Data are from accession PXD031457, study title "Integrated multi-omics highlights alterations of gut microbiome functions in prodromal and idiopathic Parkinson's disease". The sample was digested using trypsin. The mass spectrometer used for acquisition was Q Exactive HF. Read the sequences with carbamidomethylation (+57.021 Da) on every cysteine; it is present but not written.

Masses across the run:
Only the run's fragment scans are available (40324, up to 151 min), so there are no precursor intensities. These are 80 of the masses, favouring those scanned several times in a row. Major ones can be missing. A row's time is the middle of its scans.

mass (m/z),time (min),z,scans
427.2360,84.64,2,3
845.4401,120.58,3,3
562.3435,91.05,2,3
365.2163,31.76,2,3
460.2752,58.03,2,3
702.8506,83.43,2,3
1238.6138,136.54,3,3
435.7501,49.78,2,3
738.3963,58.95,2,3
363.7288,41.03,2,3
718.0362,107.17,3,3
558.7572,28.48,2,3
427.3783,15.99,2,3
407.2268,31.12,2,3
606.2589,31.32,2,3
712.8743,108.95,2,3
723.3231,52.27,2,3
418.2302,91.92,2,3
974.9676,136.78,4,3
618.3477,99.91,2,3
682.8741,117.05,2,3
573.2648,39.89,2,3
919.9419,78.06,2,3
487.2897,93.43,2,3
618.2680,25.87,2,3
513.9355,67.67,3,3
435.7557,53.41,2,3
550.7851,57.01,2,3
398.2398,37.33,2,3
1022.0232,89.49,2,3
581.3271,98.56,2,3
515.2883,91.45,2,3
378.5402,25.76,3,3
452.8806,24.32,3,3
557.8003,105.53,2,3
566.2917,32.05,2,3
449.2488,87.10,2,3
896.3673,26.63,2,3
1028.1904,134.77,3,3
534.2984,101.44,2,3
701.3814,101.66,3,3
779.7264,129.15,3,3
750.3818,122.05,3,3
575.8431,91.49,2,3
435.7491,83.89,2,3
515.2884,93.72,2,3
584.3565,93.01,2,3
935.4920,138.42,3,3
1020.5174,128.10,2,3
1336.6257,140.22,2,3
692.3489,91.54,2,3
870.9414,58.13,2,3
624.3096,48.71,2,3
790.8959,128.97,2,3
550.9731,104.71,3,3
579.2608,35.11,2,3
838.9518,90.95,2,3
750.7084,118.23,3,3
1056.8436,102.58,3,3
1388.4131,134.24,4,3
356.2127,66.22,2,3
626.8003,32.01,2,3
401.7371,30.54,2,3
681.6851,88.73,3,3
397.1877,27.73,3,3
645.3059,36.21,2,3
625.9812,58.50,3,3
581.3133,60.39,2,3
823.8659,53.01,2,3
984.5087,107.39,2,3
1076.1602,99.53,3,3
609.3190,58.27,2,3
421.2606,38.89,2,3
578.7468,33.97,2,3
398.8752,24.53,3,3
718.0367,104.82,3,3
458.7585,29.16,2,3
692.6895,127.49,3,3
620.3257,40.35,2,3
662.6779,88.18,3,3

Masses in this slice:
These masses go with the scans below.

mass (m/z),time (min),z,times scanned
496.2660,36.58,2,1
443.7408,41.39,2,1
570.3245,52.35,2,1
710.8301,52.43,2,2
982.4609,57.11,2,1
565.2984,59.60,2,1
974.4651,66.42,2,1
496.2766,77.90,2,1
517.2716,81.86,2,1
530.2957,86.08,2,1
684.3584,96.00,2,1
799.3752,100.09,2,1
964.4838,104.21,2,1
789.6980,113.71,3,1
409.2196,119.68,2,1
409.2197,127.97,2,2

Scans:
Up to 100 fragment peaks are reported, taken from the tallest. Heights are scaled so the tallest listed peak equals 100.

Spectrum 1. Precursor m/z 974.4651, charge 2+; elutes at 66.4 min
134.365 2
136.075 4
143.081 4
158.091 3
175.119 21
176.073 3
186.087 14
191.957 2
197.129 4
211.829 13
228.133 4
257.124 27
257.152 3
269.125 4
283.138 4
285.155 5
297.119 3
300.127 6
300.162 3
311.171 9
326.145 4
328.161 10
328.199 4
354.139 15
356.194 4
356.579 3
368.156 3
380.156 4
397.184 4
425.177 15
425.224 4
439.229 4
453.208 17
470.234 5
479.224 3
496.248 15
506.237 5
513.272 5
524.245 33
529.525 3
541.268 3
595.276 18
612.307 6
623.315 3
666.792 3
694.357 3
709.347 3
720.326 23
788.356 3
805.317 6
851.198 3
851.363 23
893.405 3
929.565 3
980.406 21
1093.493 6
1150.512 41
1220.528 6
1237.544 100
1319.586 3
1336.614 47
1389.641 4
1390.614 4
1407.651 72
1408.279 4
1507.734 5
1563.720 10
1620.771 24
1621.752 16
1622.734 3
Call: AANAGGVAVSGLEMSQNSER (very high, 99%)
Fragment annotation:
175.119	y1
720.326	y6
851.363	y7
980.406	y8
1093.493	y9
1150.512	y10
1237.544	y11
1336.614	y12
1407.651	y13
1620.771	y16
143.081	b2
257.124	b3
328.161	b4
541.268	b7
612.307	b8
158.091	y1-NH3
1220.528	y11-NH3
1319.586	y12-NH3
1389.641	y13-H2O
1390.614	y13-NH3
368.156	b5-NH3
425.177	b6-NH3
524.245	b7-NH3
694.357	b9-NH3
300.162	a4
513.272	a7
186.087	internal AN
228.133	internal GVA
285.155	internal AGGV
300.127	internal NAGG
1621.752	y16 M+1
1622.734	y16 M+2

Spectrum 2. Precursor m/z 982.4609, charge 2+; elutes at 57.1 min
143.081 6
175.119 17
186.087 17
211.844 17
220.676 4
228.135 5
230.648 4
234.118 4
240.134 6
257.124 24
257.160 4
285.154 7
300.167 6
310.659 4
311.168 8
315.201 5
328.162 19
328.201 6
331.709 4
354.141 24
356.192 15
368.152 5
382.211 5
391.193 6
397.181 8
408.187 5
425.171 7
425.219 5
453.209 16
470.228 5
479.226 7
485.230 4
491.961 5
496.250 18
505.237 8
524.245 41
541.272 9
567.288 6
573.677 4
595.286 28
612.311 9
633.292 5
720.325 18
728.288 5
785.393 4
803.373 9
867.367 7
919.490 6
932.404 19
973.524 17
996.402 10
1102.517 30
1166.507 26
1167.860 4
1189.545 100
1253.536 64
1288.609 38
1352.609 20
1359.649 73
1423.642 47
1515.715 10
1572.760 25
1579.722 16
Against scan 1, this peptide measures about 15.99 Da heavier. Recurring here: scan 1's b2, b3, b4, b7, b8, y1 and y6. Moved by the same mass: that scan's y7 to 867.367, y8 to 996.402, y10 to 1166.507, y11 to 1253.536, y12 to 1352.609.
Call: AANAGGVAVSGLEM(+15.99)SQNSER (very high, 99%)
Fragment annotation:
175.119	y1
391.193	y3
505.237	y4
633.292	y5
720.325	y6
867.367	y7
996.402	y8
1166.507	y10
1253.536	y11
1352.609	y12
1423.642	y13
1579.722	y15
143.081	b2
257.124	b3
328.162	b4
541.272	b7
612.311	b8
803.373	y7-CH4SO
932.404	y8-CH4SO
1102.517	y10-CH4SO
1189.545	y11-CH4SO
1288.609	y12-CH4SO
1359.649	y13-CH4SO
1572.760	y16-CH4SO
368.152	b5-NH3
425.171	b6-NH3
524.245	b7-NH3
595.286	b8-NH3
300.167	a4
186.087	internal AN
228.135	internal GVA
285.154	internal AGGV

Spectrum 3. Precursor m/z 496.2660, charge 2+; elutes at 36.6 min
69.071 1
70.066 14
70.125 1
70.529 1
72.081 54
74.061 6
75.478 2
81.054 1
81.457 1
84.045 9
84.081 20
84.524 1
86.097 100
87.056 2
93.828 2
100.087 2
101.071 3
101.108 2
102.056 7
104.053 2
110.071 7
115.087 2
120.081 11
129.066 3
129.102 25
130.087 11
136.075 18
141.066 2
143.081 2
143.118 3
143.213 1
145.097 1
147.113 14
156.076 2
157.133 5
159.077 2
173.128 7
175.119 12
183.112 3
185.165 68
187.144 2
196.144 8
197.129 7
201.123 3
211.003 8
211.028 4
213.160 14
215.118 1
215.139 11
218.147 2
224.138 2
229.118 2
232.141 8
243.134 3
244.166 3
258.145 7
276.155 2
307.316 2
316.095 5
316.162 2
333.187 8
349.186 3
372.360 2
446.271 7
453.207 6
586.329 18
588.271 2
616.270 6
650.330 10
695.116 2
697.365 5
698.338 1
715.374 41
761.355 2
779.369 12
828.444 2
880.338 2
Call: VIEGM(+15.99)ITGR (very high, 99%)
Fragment annotation:
175.119	y1
232.141	y2
333.187	y3
446.271	y4
650.330	y6
779.369	y7
213.160	b2
215.118	y2-NH3
316.162	y3-NH3
586.329	y6-CH4SO
715.374	y7-CH4SO
761.355	y7-H2O
185.165	a2
141.066	internal TG-H2O
159.077	internal TG
187.144	internal IT-CO
197.129	internal IT-H2O
215.139	internal IT
243.134	internal IE
72.081	immonium V
74.061	immonium T
84.045	immonium E-H2O
86.097	immonium L/I
102.056	immonium E
104.053	immonium M

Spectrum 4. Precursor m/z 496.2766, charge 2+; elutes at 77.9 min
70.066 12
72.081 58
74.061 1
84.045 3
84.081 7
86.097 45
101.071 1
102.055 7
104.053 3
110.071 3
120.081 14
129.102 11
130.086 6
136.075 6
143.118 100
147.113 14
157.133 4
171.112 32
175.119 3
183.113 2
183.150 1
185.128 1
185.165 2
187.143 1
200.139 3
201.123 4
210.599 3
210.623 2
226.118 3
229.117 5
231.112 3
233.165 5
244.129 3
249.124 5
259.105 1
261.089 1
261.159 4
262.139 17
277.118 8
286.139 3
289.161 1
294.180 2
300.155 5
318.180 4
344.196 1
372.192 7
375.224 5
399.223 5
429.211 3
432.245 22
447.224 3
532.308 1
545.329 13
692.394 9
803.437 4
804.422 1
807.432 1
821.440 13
Call: AVEFLGLDK (very high, 99%)
Fragment annotation:
147.113	y1
262.139	y2
375.224	y3
432.245	y4
545.329	y5
692.394	y6
821.440	y7
171.112	b2
300.155	b3
447.224	b4
129.102	y1-H2O
130.086	y1-NH3
244.129	y2-H2O
803.437	y7-H2O
429.211	b4-H2O
143.118	a2
201.123	internal VE-CO
229.117	internal VE
233.165	internal FL-CO
249.124	internal EF-CO
259.105	internal EF-H2O
261.159	internal FL
277.118	internal EF
286.139	internal GLD
318.180	internal FLG
399.223	internal LGLD
72.081	immonium V
84.045	immonium E-H2O
84.081	immonium K-NH3
86.097	immonium L/I
102.055	immonium E
120.081	immonium F

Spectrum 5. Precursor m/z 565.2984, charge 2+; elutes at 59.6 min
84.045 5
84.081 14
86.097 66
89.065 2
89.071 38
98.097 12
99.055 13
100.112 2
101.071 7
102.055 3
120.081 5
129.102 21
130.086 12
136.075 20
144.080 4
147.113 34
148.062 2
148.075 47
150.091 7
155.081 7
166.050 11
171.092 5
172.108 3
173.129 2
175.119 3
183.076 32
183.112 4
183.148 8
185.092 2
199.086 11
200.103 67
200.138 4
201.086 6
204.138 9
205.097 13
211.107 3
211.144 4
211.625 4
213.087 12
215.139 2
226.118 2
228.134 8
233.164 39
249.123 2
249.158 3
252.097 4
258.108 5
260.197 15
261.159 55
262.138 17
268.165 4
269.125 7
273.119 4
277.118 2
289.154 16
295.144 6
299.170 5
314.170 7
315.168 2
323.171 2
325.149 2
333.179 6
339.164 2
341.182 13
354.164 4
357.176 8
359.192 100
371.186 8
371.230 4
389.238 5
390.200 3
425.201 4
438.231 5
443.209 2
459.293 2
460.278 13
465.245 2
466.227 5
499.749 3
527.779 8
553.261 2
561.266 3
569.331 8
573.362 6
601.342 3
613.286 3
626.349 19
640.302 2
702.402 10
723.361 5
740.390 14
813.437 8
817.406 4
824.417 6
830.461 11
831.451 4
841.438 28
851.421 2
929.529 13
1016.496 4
Call: unassigned

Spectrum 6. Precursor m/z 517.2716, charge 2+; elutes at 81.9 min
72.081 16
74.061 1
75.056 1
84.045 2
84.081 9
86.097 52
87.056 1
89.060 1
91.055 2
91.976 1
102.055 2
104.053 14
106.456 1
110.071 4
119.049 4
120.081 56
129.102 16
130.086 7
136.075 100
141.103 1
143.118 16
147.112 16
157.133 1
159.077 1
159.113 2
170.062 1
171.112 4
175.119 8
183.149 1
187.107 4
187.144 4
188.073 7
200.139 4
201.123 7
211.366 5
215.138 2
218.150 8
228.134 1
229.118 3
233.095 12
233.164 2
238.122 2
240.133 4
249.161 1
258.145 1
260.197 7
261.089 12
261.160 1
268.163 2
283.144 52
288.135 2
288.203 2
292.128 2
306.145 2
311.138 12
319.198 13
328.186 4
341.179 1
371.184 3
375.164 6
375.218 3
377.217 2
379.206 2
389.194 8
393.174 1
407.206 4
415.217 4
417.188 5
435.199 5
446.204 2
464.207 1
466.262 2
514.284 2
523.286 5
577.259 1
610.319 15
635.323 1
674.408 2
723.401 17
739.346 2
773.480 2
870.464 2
Call: YFLSGFTAK (very high, 99%)
Fragment annotation:
147.112	y1
218.150	y2
319.198	y3
466.262	y4
523.286	y5
610.319	y6
723.401	y7
870.464	y8
311.138	b2
129.102	y1-H2O
130.086	y1-NH3
200.139	y2-H2O
201.123	y2-NH3
283.144	a2
233.164	internal FL-CO
240.133	internal LSG-H2O
258.145	internal LSG
261.160	internal FL
288.135	internal GFT-H2O
292.128	internal SGF
306.145	internal GFT
393.174	internal SGFT
74.061	immonium T
84.081	immonium K-NH3
86.097	immonium L/I
120.081	immonium F
136.075	immonium Y

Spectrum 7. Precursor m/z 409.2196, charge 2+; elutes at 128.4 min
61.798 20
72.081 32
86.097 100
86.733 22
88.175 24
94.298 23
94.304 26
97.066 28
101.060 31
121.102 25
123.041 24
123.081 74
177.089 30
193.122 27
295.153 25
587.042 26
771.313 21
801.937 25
Call: IFSRHGT (low, 60%)
Fragment annotation:
177.089	y2
86.097	immonium L/I

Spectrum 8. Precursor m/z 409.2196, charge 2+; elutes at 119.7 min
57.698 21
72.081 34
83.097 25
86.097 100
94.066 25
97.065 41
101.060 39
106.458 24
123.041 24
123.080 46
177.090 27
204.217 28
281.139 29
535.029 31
Call: IFSRHGT (low, 60%)
Fragment annotation:
177.090	y2
86.097	immonium L/I

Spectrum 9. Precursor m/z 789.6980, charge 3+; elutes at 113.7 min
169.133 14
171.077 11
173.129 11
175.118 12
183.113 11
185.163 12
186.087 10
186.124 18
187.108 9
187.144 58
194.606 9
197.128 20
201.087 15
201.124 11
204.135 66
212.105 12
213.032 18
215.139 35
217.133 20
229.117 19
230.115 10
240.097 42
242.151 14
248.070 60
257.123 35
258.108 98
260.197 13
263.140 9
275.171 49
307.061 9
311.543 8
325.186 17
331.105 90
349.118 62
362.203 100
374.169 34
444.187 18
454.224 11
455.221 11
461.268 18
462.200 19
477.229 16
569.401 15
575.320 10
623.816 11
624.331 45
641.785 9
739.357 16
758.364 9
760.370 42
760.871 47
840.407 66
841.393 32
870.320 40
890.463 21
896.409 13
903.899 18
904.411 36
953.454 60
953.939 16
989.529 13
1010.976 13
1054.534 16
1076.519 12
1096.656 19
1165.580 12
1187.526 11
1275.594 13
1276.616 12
Call: SCTIVGDDPFAQTITDYVSAGK, carrying a sodium ion in place of a proton (+21.982 Da) at an undetermined site (high, 90%)
Fragment annotation:
204.135	y2
275.171	y3
362.203	y4
461.268	y5
624.331	y6
739.357	y7
840.407	y8
1054.534	y10
903.899	y17++
953.454	y18++
248.070	b2
349.118	b3
462.200	b4
870.320	b8
186.124	y2-H2O
187.108	y2-NH3
1165.580	y11-NH3
331.105	b3-H2O
444.187	b4-H2O
187.144	internal TI-CO
197.128	internal TI-H2O
212.105	internal QT-H2O
215.139	internal TI
230.115	internal QT
263.140	internal YV
904.411	y17++ M+1

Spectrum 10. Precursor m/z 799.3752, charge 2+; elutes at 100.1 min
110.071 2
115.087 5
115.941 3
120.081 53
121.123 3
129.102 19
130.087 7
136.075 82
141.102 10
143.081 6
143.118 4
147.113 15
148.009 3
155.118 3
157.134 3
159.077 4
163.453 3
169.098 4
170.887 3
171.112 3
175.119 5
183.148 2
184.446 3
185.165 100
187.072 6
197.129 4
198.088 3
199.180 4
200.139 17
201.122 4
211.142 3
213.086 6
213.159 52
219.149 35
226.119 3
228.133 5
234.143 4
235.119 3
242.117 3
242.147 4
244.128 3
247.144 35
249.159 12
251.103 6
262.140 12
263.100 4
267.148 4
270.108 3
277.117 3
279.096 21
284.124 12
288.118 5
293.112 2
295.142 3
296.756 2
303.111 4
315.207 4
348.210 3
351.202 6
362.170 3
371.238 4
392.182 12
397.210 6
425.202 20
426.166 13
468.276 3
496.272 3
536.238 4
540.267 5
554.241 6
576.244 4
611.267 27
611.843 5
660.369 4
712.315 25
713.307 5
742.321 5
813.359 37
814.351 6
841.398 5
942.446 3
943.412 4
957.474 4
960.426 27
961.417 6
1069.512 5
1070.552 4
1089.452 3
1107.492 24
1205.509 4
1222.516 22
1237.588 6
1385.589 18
Call: VLYDFFTTGEYDK (very high, 99%)
Fragment annotation:
147.113	y1
262.140	y2
425.202	y3
554.241	y4
611.267	y5
712.315	y6
813.359	y7
960.426	y8
1107.492	y9
1222.516	y10
1385.589	y11
213.159	b2
129.102	y1-H2O
130.087	y1-NH3
244.128	y2-H2O
536.238	y4-H2O
943.412	y8-NH3
1205.509	y10-NH3
185.165	a2
159.077	internal TG
187.072	internal GE
251.103	internal YD-CO
263.100	internal DF
267.148	internal FF-CO
270.108	internal TGE-H2O
279.096	internal YD
288.118	internal TGE
293.112	internal EY
295.142	internal FF
392.182	internal LYD
426.166	internal YDF
120.081	immonium F
136.075	immonium Y
713.307	y6 M+1
814.351	y7 M+1
961.417	y8 M+1

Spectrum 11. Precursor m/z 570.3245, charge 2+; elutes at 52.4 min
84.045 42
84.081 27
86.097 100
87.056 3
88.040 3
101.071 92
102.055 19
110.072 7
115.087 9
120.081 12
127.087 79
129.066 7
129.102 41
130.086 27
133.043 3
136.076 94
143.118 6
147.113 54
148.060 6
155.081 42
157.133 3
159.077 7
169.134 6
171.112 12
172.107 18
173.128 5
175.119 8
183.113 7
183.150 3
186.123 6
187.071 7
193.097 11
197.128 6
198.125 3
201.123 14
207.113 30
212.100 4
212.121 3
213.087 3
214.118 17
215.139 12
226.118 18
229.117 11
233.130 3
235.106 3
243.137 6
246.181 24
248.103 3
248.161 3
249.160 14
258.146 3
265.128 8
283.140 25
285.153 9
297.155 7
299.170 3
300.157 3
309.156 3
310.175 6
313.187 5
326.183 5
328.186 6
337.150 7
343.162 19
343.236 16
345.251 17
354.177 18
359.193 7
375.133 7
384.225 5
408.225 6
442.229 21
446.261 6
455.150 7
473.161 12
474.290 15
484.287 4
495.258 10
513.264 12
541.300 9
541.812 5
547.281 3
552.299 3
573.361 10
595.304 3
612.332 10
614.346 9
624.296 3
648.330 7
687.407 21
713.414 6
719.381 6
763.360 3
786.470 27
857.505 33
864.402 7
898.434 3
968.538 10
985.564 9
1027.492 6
Call: GPQAVNVEVVK (very high, 99%)
Fragment annotation:
147.113	y1
246.181	y2
345.251	y3
474.290	y4
573.361	y5
687.407	y6
786.470	y7
857.505	y8
985.564	y9
541.812	y10++
155.081	b2
283.140	b3
354.177	b4
129.102	y1-H2O
130.086	y1-NH3
968.538	y9-NH3
484.287	y9-H2O++
265.128	b3-H2O
337.150	b4-NH3
127.087	a2
326.183	a4
285.153	internal AVN
297.155	internal PQA
299.170	internal QAV
310.175	internal VEV-H2O
313.187	internal VNV
328.186	internal VEV
343.162	internal NVE
384.225	internal AVNV
442.229	internal VNVE
84.045	immonium E-H2O
84.081	immonium K-NH3
87.056	immonium N
101.071	immonium Q
102.055	immonium E

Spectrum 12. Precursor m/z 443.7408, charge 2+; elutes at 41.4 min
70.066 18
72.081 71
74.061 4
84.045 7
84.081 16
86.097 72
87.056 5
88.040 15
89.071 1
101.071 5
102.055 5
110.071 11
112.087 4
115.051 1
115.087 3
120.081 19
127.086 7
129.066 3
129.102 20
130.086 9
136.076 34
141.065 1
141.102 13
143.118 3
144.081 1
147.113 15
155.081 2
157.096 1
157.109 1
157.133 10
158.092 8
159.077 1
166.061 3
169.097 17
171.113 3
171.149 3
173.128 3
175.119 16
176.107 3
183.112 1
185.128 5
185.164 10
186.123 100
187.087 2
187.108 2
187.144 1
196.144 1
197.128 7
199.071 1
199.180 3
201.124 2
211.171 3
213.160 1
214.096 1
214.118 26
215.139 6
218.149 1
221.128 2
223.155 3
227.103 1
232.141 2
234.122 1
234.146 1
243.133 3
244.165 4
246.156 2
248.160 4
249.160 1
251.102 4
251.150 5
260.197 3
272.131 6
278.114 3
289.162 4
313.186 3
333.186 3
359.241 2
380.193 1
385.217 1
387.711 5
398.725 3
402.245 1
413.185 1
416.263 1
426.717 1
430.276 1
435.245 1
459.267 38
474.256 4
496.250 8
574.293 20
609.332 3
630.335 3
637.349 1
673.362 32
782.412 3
Call: NVVDGLGGR (very high, 99%)
Fragment annotation:
175.119	y1
232.141	y2
289.162	y3
402.245	y4
459.267	y5
574.293	y6
673.362	y7
214.118	b2
313.186	b3
157.109	y1-H2O
158.092	y1-NH3
385.217	y4-NH3
87.056	a1
186.123	a2
115.051	internal GG
143.118	internal GL-CO
171.113	internal GL
72.081	immonium V
86.097	immonium L/I
88.040	immonium D
112.087	immonium R-NH3

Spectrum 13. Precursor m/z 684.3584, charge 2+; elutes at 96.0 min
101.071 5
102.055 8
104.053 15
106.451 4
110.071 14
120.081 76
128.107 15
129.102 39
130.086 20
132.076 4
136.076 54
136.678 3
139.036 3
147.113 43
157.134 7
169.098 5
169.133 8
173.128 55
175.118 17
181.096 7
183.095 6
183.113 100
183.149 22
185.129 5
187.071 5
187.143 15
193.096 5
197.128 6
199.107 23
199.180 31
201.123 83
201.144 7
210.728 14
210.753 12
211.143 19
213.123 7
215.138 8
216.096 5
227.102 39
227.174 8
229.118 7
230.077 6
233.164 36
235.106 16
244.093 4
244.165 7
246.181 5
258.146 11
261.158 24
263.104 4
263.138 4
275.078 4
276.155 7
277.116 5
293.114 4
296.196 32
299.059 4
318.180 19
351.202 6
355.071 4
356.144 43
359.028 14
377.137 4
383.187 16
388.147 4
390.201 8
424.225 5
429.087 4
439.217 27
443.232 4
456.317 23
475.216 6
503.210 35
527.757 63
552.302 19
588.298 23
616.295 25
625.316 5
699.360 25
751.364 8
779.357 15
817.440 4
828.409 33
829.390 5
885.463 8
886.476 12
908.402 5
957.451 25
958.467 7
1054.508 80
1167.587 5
Call: VTLPEEFLYEK (very high, 99%)
Fragment annotation:
147.113	y1
276.155	y2
439.217	y3
552.302	y4
828.409	y6
957.451	y7
1054.508	y8
527.757	y8++
1167.587	y9
201.123	b2
129.102	y1-H2O
130.086	y1-NH3
258.146	y2-H2O
183.113	b2-H2O
296.196	b3-H2O
173.128	a2
183.149	internal LP-CO
187.143	internal TL-CO
197.128	internal TL-H2O
199.107	internal PE-CO
211.143	internal LP
215.138	internal TL
227.102	internal PE
233.164	internal FL-CO
261.158	internal FL
277.116	internal EF
293.114	internal YE
356.144	internal PEE
390.201	internal EFL
424.225	internal FLY
503.210	internal PEEF
616.295	internal PEEFL
779.357	internal PEEFLY
102.055	immonium E
120.081	immonium F
136.076	immonium Y
958.467	y7 M+1

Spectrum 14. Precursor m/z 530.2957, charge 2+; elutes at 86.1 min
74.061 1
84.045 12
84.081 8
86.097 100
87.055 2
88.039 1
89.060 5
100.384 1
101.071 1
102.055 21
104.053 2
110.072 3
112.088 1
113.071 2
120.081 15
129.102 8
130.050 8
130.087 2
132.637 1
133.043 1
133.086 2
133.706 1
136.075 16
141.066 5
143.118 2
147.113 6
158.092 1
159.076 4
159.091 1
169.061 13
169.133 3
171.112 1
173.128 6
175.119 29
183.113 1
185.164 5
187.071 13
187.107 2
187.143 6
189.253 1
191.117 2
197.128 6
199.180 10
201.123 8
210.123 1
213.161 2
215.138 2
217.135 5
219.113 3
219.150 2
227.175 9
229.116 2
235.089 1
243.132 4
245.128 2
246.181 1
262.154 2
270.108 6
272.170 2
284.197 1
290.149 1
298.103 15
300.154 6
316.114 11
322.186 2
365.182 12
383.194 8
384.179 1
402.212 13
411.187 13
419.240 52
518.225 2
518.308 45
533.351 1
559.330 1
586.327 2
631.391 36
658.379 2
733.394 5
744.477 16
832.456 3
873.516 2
Call: EGELLVPFR (very high, 99%)
Fragment annotation:
175.119	y1
322.186	y2
419.240	y3
518.308	y4
631.391	y5
744.477	y6
873.516	y7
187.071	b2
316.114	b3
158.092	y1-NH3
402.212	y3-NH3
169.061	b2-H2O
298.103	b3-H2O
411.187	b4-H2O
102.055	a1
159.076	a2
169.133	internal VP-CO
185.164	internal LV-CO
197.128	internal VP
199.180	internal LL-CO
213.161	internal LV
215.138	internal EL-CO
217.135	internal PF-CO
227.175	internal LL
243.132	internal EL
245.128	internal PF
300.154	internal GEL
84.045	immonium E-H2O
86.097	immonium L/I
112.088	immonium R-NH3
120.081	immonium F

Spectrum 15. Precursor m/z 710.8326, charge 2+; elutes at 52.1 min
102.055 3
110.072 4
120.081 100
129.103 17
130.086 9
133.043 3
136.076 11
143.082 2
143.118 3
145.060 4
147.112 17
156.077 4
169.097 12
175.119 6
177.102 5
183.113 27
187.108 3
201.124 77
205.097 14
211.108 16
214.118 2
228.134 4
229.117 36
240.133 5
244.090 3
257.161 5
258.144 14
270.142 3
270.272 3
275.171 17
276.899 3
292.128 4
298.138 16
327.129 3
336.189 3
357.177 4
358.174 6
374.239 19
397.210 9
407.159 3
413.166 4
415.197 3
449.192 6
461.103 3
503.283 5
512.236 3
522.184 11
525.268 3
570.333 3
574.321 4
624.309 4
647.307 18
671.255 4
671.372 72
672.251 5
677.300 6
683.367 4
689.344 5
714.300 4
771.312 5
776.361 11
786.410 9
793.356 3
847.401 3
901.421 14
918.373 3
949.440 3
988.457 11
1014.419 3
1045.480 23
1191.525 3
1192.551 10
Call: EVFGSDDPAEVQK (very high, 99%)
Fragment annotation:
147.112	y1
275.171	y2
374.239	y3
503.283	y4
574.321	y5
671.372	y6
336.189	y6++
786.410	y7
901.421	y8
988.457	y9
1045.480	y10
1192.551	y11
229.117	b2
918.373	b9
129.103	y1-H2O
130.086	y1-NH3
257.161	y2-H2O
258.144	y2-NH3
211.108	b2-H2O
358.174	b3-H2O
415.197	b4-H2O
102.055	a1
201.124	a2
145.060	internal GS
169.097	internal PA
177.102	internal FG-CO
205.097	internal FG
228.134	internal VQ
292.128	internal FGS
298.138	internal PAE
357.177	internal EVQ
397.210	internal PAEV
407.159	internal FGSD
413.166	internal DPAE
525.268	internal PAEVQ
120.081	immonium F

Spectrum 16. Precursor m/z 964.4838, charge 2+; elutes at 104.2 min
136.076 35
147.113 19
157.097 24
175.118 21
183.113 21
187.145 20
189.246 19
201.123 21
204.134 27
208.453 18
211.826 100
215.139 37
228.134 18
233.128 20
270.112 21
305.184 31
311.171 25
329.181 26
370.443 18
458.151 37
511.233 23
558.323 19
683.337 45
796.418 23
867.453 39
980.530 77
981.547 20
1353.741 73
Call: VGSDTDPYLLALNYTTGK (very high, 99%)
Fragment annotation:
147.113	y1
204.134	y2
305.184	y3
683.337	y6
796.418	y7
867.453	y8
980.530	y9
1353.741	y12
157.097	b2
228.134	internal LN
558.323	internal PYLLA
136.076	immonium Y
981.547	y9 M+1

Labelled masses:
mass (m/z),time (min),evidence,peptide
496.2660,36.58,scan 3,VIEGM(+15.99)ITGR
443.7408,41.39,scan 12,NVVDGLGGR
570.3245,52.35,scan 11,GPQAVNVEVVK
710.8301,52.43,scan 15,EVFGSDDPAEVQK
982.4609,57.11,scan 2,AANAGGVAVSGLEM(+15.99)SQNSER
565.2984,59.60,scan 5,unknown
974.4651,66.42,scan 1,AANAGGVAVSGLEMSQNSER
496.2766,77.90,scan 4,AVEFLGLDK
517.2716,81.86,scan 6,YFLSGFTAK
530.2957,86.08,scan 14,EGELLVPFR
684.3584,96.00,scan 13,VTLPEEFLYEK
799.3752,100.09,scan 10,VLYDFFTTGEYDK
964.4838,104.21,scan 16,VGSDTDPYLLALNYTTGK
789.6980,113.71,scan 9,SCTIVGDDPFAQTITDYVSAGK with a sodium ion in place of a proton (+21.982 Da); the site is not settled
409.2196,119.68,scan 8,IFSRHGT (uncertain)
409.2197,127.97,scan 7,IFSRHGT (uncertain)